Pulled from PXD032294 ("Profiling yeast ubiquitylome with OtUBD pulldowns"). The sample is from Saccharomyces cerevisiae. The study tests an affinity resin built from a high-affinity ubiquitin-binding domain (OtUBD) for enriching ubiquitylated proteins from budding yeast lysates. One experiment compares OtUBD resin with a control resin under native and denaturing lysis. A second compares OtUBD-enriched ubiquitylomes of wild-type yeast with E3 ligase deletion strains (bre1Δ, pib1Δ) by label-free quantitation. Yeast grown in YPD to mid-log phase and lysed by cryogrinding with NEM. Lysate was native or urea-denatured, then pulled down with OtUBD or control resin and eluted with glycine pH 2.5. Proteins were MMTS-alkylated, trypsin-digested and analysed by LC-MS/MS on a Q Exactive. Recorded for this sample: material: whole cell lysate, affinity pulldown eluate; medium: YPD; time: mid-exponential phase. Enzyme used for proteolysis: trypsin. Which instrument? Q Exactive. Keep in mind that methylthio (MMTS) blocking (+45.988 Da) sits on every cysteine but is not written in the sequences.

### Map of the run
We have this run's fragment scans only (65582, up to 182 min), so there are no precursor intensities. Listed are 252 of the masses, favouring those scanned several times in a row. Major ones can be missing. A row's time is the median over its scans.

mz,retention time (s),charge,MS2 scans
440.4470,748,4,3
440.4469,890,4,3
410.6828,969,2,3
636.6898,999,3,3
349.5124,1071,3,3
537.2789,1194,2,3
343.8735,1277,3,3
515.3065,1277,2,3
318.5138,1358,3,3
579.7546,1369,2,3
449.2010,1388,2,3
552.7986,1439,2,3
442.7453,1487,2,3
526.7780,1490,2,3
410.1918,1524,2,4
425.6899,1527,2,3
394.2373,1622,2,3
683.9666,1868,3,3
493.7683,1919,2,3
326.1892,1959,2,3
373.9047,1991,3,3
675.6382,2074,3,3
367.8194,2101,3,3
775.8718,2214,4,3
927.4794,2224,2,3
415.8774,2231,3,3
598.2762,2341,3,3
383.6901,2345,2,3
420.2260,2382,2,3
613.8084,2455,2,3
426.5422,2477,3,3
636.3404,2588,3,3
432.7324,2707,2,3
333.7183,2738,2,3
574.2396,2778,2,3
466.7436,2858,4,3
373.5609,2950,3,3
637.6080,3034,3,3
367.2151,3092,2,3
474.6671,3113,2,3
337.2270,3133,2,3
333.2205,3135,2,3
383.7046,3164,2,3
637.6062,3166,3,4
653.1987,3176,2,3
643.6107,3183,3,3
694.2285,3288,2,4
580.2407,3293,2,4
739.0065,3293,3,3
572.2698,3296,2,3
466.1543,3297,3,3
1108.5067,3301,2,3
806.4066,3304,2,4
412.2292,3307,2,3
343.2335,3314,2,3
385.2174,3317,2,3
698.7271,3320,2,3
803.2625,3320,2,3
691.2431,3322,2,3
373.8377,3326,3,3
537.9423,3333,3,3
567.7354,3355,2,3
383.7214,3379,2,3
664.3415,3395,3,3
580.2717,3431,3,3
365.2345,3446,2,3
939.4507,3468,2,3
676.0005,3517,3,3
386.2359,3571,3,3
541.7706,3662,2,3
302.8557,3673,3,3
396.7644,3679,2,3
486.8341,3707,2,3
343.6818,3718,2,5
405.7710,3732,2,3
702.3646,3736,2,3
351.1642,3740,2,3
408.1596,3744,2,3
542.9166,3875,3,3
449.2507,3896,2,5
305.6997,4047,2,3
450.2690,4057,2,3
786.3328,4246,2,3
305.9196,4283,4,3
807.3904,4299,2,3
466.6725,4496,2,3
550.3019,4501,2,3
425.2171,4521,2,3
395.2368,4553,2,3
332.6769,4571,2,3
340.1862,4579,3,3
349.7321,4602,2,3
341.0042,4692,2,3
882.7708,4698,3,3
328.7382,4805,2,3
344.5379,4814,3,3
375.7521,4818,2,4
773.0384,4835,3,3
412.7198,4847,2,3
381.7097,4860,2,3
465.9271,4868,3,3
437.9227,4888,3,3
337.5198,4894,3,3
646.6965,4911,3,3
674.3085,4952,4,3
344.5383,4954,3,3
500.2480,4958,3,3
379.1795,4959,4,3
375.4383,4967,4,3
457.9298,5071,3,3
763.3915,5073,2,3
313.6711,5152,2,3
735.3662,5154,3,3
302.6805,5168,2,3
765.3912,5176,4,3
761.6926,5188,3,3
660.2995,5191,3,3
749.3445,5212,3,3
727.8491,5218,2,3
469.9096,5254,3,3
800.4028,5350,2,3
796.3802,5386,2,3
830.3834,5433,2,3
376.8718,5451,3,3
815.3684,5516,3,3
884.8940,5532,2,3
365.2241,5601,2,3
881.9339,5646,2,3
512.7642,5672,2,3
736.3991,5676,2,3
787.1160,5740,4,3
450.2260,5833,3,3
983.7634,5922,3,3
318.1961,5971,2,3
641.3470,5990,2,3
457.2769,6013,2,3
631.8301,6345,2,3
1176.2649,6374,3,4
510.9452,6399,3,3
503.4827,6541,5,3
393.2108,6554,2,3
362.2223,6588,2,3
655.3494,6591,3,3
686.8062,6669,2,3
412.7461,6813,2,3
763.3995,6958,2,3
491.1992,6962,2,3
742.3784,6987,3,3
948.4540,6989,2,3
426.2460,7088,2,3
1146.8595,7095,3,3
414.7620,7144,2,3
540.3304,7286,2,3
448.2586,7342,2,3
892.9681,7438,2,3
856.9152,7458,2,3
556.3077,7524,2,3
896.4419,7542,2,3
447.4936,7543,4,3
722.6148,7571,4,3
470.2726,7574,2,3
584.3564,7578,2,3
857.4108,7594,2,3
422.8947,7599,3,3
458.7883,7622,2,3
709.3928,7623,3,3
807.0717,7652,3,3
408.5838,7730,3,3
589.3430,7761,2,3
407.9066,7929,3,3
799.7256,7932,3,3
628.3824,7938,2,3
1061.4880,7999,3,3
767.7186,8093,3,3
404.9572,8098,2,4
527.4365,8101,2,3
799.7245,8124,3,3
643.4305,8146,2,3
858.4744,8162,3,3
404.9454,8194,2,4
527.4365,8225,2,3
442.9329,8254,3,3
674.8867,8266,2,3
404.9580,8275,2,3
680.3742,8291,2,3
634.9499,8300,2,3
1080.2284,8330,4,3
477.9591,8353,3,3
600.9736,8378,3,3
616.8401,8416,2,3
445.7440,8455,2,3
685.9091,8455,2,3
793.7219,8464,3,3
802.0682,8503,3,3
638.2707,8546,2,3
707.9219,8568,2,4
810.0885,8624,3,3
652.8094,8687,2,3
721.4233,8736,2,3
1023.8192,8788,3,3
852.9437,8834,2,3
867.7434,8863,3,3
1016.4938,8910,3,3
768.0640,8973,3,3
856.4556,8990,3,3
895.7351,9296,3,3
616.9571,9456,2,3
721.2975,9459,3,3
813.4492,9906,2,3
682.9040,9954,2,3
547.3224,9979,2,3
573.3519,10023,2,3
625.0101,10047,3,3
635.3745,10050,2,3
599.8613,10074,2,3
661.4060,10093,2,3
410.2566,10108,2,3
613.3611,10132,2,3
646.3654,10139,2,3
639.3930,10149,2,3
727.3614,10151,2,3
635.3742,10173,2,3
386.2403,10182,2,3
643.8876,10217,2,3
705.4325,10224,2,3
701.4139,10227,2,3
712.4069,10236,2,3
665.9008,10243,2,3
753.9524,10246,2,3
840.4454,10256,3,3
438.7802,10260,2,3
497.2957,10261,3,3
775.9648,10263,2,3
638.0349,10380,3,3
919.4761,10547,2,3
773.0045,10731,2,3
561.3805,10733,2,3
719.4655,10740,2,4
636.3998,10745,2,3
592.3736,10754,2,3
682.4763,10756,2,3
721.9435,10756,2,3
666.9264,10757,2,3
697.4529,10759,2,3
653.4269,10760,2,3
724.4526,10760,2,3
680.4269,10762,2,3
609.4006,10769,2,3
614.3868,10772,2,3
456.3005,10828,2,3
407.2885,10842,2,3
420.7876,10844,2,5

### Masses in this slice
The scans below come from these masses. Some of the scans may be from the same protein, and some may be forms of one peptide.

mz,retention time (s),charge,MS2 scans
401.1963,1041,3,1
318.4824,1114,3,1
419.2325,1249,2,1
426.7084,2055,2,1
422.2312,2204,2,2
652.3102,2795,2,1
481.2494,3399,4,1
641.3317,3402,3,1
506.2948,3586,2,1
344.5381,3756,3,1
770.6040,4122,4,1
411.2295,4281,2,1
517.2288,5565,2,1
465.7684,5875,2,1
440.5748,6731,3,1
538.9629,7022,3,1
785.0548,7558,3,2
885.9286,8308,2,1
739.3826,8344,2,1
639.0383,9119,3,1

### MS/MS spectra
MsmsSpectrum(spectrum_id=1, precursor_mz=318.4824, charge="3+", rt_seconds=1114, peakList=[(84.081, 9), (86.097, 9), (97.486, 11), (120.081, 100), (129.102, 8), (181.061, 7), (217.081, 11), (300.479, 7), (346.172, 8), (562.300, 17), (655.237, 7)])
First choice: FDESGRDK (high)
Assigned peaks:
* 120.08 = imm F
* 562.30 = y5
* 217.08 = int(ES)
* 84.08 = imm K-17
* 129.10 = y1-18
* 346.17 = y6^2

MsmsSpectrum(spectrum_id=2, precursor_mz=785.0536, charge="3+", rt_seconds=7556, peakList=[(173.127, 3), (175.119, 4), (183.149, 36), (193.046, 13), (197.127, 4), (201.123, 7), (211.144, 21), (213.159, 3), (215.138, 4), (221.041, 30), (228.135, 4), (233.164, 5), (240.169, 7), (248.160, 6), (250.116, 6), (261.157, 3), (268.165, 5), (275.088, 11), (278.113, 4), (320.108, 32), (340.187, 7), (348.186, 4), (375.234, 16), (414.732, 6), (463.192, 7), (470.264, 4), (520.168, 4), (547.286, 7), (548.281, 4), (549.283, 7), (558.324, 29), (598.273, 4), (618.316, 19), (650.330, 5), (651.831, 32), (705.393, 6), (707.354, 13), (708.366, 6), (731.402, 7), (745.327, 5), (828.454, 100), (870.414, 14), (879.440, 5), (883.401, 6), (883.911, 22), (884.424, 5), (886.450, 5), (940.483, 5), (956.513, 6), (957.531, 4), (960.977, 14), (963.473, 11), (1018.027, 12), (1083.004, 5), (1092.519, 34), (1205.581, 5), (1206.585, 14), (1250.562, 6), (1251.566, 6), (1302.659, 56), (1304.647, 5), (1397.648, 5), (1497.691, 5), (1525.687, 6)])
First choice: CAVLYDRPASQFQPLAGDISR (very high)
Assigned peaks:
* 828.45 = y8
* 320.11 = b3
* 221.04 = b2
* 618.32 = y6
* 375.23 = y3
* 960.98 = y17^2
* 193.05 = a2
* 547.29 = y5
* 731.40 = y7
* 956.51 = y9
* 1251.57 = b11 isotope
* 414.73 = y8^2
* 1250.56 = b11
* 1525.69 = b13
* 1497.69 = a13
* 879.44 = y16^2
* 175.12 = y1
* 548.28 = int(LYDR)

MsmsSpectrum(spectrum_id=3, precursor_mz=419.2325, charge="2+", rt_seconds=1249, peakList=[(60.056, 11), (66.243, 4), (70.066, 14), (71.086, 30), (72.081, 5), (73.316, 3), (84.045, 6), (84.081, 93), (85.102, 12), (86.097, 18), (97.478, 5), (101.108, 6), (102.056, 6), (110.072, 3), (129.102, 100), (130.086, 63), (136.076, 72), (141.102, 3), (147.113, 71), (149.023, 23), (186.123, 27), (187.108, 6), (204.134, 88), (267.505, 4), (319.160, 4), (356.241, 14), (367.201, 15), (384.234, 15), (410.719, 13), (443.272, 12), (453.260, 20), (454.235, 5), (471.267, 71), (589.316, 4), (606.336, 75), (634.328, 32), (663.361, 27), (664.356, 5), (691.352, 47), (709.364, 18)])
First choice: RAGVSYGK (very high)
Assigned peaks:
* 129.10 = y1-18
* 84.08 = imm K-17
* 204.13 = y2
* 606.34 = a6
* 136.08 = imm Y
* 471.27 = b5
* 147.11 = y1
* 130.09 = y1-17
* 691.35 = b7
* 634.33 = b6
* 663.36 = a7
* 186.12 = y2-18
* 453.26 = b5-18
* 367.20 = y3
* 384.23 = b4
* 356.24 = a4
* 410.72 = p-17^2
* 443.27 = a5
* 187.11 = y2-17
* 101.11 = imm K
* 454.24 = y4
* 72.08 = imm V

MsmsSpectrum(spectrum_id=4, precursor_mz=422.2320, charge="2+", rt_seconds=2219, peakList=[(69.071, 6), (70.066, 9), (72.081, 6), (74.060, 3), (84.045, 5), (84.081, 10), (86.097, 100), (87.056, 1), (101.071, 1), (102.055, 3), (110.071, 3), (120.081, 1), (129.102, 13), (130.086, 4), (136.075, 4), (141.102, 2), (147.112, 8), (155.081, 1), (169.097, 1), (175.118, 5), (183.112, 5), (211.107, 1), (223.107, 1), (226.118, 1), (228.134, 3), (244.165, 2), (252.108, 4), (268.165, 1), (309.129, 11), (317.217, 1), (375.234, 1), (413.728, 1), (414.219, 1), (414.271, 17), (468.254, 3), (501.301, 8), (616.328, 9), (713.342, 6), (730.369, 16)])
First choice: INDSPGLK (very high)
Assigned peaks:
* 86.10 = imm L/I
* 414.27 = y4
* 730.37 = y7
* 129.10 = y1-18
* 84.08 = imm K-17
* 70.07 = imm P
* 616.33 = y6
* 147.11 = y1
* 501.30 = y5
* 713.34 = y7-17
* 130.09 = y1-17
* 228.13 = b2
* 155.08 = int(PG)
* 211.11 = b2-17
* 87.06 = imm N
* 268.17 = int(PGL)
* 317.22 = y3

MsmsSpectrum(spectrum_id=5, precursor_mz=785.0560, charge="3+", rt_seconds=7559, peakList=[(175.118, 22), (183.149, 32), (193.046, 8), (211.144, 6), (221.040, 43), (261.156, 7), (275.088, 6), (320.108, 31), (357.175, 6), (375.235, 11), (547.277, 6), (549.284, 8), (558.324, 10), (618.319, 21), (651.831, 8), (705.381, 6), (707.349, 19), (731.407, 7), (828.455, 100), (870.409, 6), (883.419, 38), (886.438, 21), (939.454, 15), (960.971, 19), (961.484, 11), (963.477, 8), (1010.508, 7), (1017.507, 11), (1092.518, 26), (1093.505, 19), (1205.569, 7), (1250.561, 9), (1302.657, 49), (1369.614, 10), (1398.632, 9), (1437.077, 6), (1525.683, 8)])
The same precursor as scan 2 and at about the same time. Recurring here: scan 2's b13, y1, y3, y5, y6, y7, y8 and y17^2.
First choice: CAVLYDRPASQFQPLAGDISR (very high)
Assigned peaks:
* 828.46 = y8
* 221.04 = b2
* 183.15 = int(PL-28)
* 320.11 = b3
* 175.12 = y1
* 618.32 = y6
* 960.97 = y17^2
* 375.24 = y3
* 1250.56 = b11
* 1525.68 = b13
* 193.05 = a2
* 731.41 = y7
* 211.14 = int(PL)
* 547.28 = y5
* 357.18 = int(LAGD)

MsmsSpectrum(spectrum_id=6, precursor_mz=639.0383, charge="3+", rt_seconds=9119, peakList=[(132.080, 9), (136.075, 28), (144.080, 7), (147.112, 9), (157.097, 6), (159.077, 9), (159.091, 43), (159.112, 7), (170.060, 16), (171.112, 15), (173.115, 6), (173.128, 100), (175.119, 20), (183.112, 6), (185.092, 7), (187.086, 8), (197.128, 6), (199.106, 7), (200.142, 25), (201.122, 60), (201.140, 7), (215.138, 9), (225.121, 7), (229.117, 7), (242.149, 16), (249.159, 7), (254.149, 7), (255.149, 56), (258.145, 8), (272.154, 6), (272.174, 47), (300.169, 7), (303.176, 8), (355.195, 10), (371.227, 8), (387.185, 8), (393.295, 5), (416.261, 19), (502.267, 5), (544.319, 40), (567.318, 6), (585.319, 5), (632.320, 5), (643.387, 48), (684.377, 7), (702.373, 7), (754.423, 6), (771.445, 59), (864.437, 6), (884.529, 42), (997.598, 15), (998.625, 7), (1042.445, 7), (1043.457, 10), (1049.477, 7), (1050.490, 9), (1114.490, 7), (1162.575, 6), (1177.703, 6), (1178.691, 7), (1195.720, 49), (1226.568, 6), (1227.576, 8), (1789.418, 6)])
First choice: TVAVTTFPTILQVQIQR (very high)
Assigned peaks:
* 173.13 = a2
* 201.12 = b2
* 771.45 = y6
* 1195.72 = y10
* 643.39 = y5
* 884.53 = y7
* 544.32 = y4
* 175.12 = y1
* 416.26 = y3
* 242.15 = int(LQ)
* 171.11 = int(VA)
* 215.14 = int(TI)
* 303.18 = y2
* 371.23 = b4
* 199.11 = int(PT)
* 254.15 = b3-18
* 1178.69 = y10-17
* 183.11 = b2-18
* 197.13 = int(TI-18)
* 754.42 = y6-17
* 1177.70 = y10-18

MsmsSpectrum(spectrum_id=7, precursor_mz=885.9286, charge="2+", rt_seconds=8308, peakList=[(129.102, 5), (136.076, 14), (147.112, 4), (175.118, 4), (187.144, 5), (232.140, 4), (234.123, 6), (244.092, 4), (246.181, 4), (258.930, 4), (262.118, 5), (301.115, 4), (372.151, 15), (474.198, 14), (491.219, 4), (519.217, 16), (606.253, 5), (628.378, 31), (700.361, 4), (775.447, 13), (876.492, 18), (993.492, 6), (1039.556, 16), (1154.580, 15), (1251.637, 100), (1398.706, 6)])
First choice: unknown

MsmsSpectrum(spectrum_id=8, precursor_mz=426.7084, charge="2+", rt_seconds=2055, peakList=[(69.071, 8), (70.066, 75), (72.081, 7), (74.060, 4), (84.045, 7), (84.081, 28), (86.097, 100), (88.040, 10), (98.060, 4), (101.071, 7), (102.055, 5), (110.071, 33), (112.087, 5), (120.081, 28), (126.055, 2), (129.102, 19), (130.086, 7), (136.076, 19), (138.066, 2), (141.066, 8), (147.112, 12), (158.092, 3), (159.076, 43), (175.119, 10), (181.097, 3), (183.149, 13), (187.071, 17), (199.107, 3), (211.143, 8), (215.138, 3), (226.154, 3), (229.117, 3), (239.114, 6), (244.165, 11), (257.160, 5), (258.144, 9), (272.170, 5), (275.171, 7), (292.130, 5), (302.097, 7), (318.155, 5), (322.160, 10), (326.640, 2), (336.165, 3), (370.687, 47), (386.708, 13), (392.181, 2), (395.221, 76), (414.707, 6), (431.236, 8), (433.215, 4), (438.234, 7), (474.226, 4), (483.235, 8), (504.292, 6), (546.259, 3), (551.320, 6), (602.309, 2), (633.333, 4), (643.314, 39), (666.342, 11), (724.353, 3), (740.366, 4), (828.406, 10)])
First choice: DADLYQK (very high)
Assigned peaks:
* 86.10 = imm L/I
* 159.08 = a2
* 84.08 = imm K-17
* 136.08 = imm Y
* 129.10 = y1-18
* 187.07 = b2
* 147.11 = y1
* 666.34 = y5
* 88.04 = a1
* 258.14 = y2-17
* 302.10 = b3
* 130.09 = y1-17
* 101.07 = imm Q
* 438.23 = y3
* 275.17 = y2
* 84.05 = imm Q-17
* 551.32 = y4
* 257.16 = y2-18
* 392.18 = int(DLY)

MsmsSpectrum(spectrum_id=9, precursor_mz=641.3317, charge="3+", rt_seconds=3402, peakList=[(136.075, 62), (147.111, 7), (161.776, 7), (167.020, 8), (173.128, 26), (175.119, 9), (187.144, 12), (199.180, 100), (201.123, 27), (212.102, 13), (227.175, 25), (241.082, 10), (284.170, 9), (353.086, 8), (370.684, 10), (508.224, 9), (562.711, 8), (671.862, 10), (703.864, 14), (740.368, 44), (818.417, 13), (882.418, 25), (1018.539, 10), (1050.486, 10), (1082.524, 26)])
First choice: IISSDPNITVHHM(ox)SNLK (high)
Assigned peaks:
* 199.18 = a2
* 1082.52 = y9
* 227.18 = b2
* 882.42 = y7
* 703.86 = y12^2
* 818.42 = y7-64
* 671.86 = y12-64^2
* 1018.54 = y9-64
* 147.11 = y1

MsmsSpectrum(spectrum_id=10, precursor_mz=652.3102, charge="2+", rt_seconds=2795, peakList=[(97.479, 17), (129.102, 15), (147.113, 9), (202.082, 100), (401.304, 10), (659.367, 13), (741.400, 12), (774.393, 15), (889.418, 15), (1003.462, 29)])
First choice: SNVNDN(deam)GVNLEK (very high)
Assigned peaks:
* 202.08 = b2
* 1003.46 = y9
* 774.39 = y7
* 889.42 = y8
* 129.10 = y1-18
* 659.37 = y6
* 147.11 = y1

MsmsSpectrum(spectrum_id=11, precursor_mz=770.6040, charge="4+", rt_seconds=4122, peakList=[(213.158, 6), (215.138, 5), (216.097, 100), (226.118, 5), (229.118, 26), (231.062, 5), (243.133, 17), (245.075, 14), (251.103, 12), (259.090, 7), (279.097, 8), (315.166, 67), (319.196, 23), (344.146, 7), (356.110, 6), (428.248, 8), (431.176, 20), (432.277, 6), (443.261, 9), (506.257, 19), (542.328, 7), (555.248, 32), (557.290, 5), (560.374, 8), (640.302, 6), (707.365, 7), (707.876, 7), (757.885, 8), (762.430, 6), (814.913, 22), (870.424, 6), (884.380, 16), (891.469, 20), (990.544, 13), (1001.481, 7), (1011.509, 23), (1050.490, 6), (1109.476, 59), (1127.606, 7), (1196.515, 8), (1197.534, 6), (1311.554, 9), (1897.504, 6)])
First choice: SQVIEEDYDDEQNTSAQHVESDKITAK (very high)
Assigned peaks:
* 216.10 = b2
* 315.17 = b3
* 229.12 = int(VE)
* 319.20 = y3
* 814.91 = y15^2
* 891.47 = y8
* 431.18 = int(VESD)
* 243.13 = int(IE)
* 245.08 = int(ED)
* 990.54 = y9
* 251.10 = int(DY-28)
* 279.10 = int(DY)
* 757.89 = y14^2
* 560.37 = y5
* 428.25 = b4
* 707.37 = y13^2
* 1127.61 = y10
* 259.09 = int(EE)
* 1197.53 = y21^2
* 762.43 = y7
* 870.42 = y16-17^2
* 213.16 = int(VI)
* 432.28 = y4
* 557.29 = b5
* 215.14 = int(IT)
* 231.06 = int(DD)

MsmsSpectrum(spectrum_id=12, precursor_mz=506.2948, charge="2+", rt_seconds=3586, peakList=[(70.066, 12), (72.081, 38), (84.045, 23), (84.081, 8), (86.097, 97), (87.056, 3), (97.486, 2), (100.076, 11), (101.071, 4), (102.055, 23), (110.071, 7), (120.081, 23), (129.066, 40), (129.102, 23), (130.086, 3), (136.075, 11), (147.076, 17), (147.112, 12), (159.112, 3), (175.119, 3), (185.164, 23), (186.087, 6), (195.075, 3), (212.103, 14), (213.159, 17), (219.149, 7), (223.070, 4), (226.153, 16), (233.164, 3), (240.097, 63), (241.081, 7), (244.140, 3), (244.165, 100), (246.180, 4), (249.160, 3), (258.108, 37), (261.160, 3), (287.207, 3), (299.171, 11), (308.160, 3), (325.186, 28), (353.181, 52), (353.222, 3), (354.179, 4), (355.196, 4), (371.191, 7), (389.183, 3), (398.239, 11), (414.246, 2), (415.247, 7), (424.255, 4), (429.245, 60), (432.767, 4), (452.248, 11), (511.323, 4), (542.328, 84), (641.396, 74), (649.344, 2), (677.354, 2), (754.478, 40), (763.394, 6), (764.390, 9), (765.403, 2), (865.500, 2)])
First choice: EQIVLGQPK (very high)
Assigned peaks:
* 244.17 = y2
* 86.10 = imm L/I
* 542.33 = y5
* 641.40 = y6
* 240.10 = b2-18
* 429.25 = y4
* 353.18 = b3-18
* 754.48 = y7
* 72.08 = imm V
* 258.11 = b2
* 84.05 = imm E-18
* 185.16 = int(IV-28)
* 102.06 = a1
* 129.10 = y1-18
* 213.16 = int(IV)
* 226.15 = y2-18
* 147.11 = y1
* 70.07 = imm P
* 299.17 = int(LGQ)
* 452.25 = b4-18
* 398.24 = int(VLGQ)
* 84.08 = imm K-17
* 371.19 = b3
* 241.08 = b2-17
* 186.09 = int(GQ)
* 355.20 = y3-17
* 101.07 = imm Q
* 130.09 = y1-17

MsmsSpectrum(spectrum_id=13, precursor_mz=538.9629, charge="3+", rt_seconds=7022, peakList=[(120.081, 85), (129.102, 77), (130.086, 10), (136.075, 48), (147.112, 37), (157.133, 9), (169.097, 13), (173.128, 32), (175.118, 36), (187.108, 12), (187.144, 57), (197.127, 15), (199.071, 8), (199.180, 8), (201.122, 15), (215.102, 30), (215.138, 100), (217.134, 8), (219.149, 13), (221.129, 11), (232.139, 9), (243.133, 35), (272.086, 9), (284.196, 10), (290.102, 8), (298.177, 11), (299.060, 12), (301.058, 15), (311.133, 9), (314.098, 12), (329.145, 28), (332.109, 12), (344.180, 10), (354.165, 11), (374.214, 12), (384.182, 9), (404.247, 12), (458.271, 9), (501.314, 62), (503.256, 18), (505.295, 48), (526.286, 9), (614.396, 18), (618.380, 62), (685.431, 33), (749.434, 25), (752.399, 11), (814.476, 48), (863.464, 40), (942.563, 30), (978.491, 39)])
First choice: LEDSEVKEALGGLVR (very high)
Assigned peaks:
* 215.14 = a2
* 501.31 = y5
* 814.48 = y8
* 175.12 = y1
* 243.13 = b2
* 685.43 = y7
* 942.56 = y9
* 614.40 = y6
* 332.11 = int(EDS)
* 314.10 = int(EDS-18)

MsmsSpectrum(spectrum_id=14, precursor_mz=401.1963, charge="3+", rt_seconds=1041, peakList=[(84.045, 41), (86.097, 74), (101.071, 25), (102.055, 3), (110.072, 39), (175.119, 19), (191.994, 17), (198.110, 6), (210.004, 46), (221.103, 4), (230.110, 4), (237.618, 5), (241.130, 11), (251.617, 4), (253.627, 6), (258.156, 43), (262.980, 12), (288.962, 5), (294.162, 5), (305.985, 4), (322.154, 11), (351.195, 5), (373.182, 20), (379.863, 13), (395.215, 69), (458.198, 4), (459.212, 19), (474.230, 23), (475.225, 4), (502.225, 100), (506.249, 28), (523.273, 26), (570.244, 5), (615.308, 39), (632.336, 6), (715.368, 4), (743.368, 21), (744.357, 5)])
First choice: TRDEIQHM(ox)R (very high)
Assigned peaks:
* 502.23 = b4
* 86.10 = imm L/I
* 395.22 = y3-64
* 258.16 = b2
* 84.05 = imm E-18
* 615.31 = b5
* 110.07 = imm H
* 523.27 = y4-64
* 101.07 = imm Q
* 474.23 = a4
* 743.37 = b6
* 373.18 = b3
* 175.12 = y1
* 459.21 = y3
* 379.86 = p-64^3
* 322.15 = y2
* 241.13 = b2-17
* 198.11 = y3-64^2
* 570.24 = y4-17
* 715.37 = a6
* 230.11 = y3^2
* 251.62 = b4^2
* 102.06 = imm E

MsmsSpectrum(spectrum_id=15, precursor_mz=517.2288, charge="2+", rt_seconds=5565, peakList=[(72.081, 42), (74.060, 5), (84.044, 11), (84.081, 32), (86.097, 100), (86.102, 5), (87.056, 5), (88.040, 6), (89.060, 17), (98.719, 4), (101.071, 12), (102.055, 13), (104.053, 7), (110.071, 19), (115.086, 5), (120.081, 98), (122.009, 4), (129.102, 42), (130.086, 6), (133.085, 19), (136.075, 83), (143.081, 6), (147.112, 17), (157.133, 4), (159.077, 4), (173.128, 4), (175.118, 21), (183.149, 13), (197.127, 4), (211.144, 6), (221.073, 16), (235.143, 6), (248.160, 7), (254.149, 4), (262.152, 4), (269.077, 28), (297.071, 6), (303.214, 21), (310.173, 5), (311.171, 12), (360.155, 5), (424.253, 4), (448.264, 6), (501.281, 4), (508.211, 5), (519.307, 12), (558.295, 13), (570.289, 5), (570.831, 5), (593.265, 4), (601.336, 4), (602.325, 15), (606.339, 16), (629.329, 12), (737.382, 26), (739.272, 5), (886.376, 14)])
First choice: FCMSASLTK (very high)
Assigned peaks:
* 86.10 = imm L/I
* 120.08 = imm F
* 129.10 = y1-18
* 84.08 = imm K-17
* 269.08 = a2
* 737.38 = y7
* 147.11 = y1
* 606.34 = y6
* 886.38 = y8
* 519.31 = y5
* 248.16 = y2
* 104.05 = imm M
* 130.09 = y1-17
* 297.07 = b2
* 74.06 = imm T

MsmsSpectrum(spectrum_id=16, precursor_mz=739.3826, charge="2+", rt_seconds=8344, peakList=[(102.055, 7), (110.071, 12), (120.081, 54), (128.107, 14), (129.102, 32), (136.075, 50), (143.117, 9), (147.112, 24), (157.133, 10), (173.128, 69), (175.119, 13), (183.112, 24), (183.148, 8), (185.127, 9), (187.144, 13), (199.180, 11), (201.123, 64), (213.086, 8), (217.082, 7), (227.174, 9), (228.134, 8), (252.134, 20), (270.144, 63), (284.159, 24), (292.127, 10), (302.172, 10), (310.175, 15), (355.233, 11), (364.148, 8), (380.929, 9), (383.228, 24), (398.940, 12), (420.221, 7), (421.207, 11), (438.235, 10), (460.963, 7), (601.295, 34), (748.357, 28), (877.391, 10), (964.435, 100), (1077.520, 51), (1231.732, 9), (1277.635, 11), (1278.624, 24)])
First choice: VTSLISEFYQYK (very high)
Assigned peaks:
* 964.44 = y7
* 173.13 = a2
* 201.12 = b2
* 270.14 = b3-18
* 120.08 = imm F
* 1077.52 = y8
* 136.08 = imm Y
* 601.30 = y4
* 129.10 = y1-18
* 748.36 = y5
* 284.16 = int(TSL-18)
* 147.11 = y1
* 383.23 = b4-18
* 183.11 = b2-18
* 310.18 = y2
* 421.21 = y3-17
* 1277.64 = y10
* 199.18 = int(LI-28)
* 292.13 = int(YQ)
* 302.17 = int(TSL)
* 438.24 = y3
* 227.17 = int(LI)
* 364.15 = int(SEF)
* 217.08 = int(SE)
* 420.22 = y3-18
* 102.06 = imm E

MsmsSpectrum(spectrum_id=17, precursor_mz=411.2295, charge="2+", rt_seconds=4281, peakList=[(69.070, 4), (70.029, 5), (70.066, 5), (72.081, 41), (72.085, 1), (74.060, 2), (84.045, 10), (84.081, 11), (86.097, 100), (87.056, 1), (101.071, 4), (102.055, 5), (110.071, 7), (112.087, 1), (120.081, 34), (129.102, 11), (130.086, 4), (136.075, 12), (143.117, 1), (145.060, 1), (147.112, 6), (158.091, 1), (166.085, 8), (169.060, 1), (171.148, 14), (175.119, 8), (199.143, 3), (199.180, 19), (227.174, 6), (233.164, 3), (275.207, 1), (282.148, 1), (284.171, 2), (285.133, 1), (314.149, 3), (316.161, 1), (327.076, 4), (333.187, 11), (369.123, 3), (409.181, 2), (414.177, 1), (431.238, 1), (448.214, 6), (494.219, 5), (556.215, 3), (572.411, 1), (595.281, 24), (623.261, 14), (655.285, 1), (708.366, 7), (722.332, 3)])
First choice: ILFDSAR (very high)
Assigned peaks:
* 86.10 = imm L/I
* 120.08 = imm F
* 595.28 = y5
* 199.18 = a2
* 333.19 = y3
* 175.12 = y1
* 708.37 = y6
* 448.21 = y4
* 227.17 = b2
* 158.09 = y1-17
* 316.16 = y3-17
* 112.09 = imm R-17

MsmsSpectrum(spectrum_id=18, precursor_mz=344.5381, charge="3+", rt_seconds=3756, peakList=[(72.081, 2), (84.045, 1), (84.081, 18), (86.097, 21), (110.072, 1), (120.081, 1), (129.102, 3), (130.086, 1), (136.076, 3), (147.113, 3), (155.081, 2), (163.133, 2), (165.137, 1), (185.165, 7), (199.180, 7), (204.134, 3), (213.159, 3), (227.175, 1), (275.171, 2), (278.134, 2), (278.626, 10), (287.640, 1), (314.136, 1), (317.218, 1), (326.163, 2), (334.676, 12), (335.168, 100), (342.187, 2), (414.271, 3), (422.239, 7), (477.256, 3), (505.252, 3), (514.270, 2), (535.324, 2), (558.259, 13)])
First choice: RGQYIPGLK (very high)
Assigned peaks:
* 86.10 = imm L/I
* 84.08 = imm K-17
* 505.25 = b4
* 129.10 = y1-18
* 414.27 = y4
* 136.08 = imm Y
* 477.26 = a4
* 147.11 = y1
* 342.19 = b3
* 84.05 = imm Q-17
* 130.09 = y1-17
* 317.22 = y3

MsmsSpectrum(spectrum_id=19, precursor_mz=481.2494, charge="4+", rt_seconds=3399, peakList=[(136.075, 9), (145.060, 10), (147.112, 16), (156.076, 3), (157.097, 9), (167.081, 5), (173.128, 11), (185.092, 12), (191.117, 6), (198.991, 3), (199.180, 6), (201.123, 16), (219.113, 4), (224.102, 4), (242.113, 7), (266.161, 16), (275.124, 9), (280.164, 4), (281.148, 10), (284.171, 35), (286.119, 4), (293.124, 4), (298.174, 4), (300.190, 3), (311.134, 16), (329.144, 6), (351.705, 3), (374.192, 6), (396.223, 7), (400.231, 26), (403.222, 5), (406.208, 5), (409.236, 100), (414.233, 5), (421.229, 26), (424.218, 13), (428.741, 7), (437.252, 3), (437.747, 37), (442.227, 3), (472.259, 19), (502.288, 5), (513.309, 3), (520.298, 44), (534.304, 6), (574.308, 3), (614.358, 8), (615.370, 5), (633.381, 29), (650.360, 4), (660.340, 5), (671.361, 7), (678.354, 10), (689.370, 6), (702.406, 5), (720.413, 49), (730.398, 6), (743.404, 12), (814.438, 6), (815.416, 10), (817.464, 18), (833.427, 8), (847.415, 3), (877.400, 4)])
First choice: unknown

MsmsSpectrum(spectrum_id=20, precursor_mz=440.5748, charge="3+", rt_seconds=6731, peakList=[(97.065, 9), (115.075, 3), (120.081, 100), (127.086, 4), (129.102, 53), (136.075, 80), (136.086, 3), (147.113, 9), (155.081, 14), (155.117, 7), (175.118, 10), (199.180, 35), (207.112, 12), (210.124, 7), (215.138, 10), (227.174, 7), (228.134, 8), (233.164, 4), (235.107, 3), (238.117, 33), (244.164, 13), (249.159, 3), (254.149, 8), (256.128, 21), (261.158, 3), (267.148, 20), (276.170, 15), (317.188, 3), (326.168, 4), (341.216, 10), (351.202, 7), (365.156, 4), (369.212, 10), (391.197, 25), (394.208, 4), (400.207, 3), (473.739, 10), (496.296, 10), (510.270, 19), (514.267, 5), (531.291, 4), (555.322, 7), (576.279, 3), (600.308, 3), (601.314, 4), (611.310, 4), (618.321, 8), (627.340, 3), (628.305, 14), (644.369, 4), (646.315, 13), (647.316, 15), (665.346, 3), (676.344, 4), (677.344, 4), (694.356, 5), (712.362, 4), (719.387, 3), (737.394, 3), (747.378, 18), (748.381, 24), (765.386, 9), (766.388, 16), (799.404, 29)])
First choice: LIFFSTDHAIR (very high)
Assigned peaks:
* 120.08 = imm F
* 199.18 = a2
* 799.40 = y7
* 391.20 = y7-18^2
* 473.74 = y8^2
* 175.12 = y1
* 496.30 = y4
* 227.17 = b2
* 694.36 = y6-18
* 712.36 = y6
* 400.21 = y7^2

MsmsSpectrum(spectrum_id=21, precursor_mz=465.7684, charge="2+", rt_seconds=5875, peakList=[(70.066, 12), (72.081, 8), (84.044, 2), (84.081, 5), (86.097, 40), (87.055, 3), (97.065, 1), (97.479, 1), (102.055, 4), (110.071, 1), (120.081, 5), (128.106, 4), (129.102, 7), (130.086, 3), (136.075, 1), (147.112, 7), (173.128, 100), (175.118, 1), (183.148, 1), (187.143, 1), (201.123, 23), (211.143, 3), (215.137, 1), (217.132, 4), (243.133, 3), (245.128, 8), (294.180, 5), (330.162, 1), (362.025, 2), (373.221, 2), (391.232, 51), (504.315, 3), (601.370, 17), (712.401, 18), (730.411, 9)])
First choice: SIEPLPFK (very high)
Assigned peaks:
* 173.13 = a2
* 391.23 = y3
* 86.10 = imm L/I
* 201.12 = b2
* 712.40 = y6-18
* 601.37 = y5
* 70.07 = imm P
* 730.41 = y6
* 245.13 = int(PF)
* 129.10 = y1-18
* 147.11 = y1
* 120.08 = imm F
* 294.18 = y2
* 84.08 = imm K-17
* 217.13 = int(PF-28)
* 102.06 = imm E
* 504.32 = y4
* 211.14 = int(PL)
* 130.09 = y1-17
* 243.13 = int(IE)
* 84.04 = imm E-18
* 373.22 = y3-18
* 183.15 = int(PL-28)
* 215.14 = int(IE-28)
* 330.16 = b3

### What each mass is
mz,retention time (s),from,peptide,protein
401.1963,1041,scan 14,TRDEIQHM(ox)R,PDA1
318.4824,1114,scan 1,FDESGRDK,MTR2
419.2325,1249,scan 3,RAGVSYGK,PDA1
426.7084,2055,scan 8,DADLYQK,ALG1
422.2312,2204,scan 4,INDSPGLK,UBP2
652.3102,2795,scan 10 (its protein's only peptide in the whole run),SNVNDN(deam)GVNLEK,AIM24 (rests on one peptide)
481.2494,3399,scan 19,no label,-
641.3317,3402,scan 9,IISSDPNITVHHM(ox)SNLK,ALG1
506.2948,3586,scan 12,EQIVLGQPK,LCB2
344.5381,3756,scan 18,RGQYIPGLK,PDA1
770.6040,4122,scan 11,SQVIEEDYDDEQNTSAQHVESDKITAK,IRR1
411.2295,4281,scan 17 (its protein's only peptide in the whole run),ILFDSAR,VPS5 (rests on one peptide)
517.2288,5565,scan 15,FCMSASLTK,LCB2
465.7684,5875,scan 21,SIEPLPFK,UBP2
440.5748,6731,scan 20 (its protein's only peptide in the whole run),LIFFSTDHAIR,MSC2 (rests on one peptide)
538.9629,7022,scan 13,LEDSEVKEALGGLVR,KRE5
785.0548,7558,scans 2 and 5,CAVLYDRPASQFQPLAGDISR,ALG1
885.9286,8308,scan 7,no label,-
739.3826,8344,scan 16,VTSLISEFYQYK,KRE5
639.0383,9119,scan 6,TVAVTTFPTILQVQIQR,UBP2

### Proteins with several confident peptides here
- Scans 2, 5, 8 and 9: 3 peptides of Chitobiosyldiphosphodolichol beta-mannosyltransferase (ALG1, P16661). These scans cover residues 82-98, 221-241 and 415-421 of its 449 residues.
- Scans 3, 14 and 18: 3 peptides of Pyruvate dehydrogenase E1 component subunit alpha, mitochondrial (PDA1, P16387). These scans cover residues 162-169, 265-273 and 323-331 of its 420 residues.
- Scans 4, 6 and 21: 3 peptides of Ubiquitin carboxyl-terminal hydrolase 2 (UBP2, Q01476). These scans cover residues 611-618, 1037-1053 and 1066-1073 of its 1272 residues.
- Scans 12 and 15: 2 peptides of Serine palmitoyltransferase 2 (LCB2, P40970). These scans cover residues 281-289 and 497-505 of its 561 residues.
- Scans 13 and 16: 2 peptides of Killer toxin-resistance protein 5 (KRE5, P22023). These scans cover residues 274-285 and 470-484 of its 1365 residues.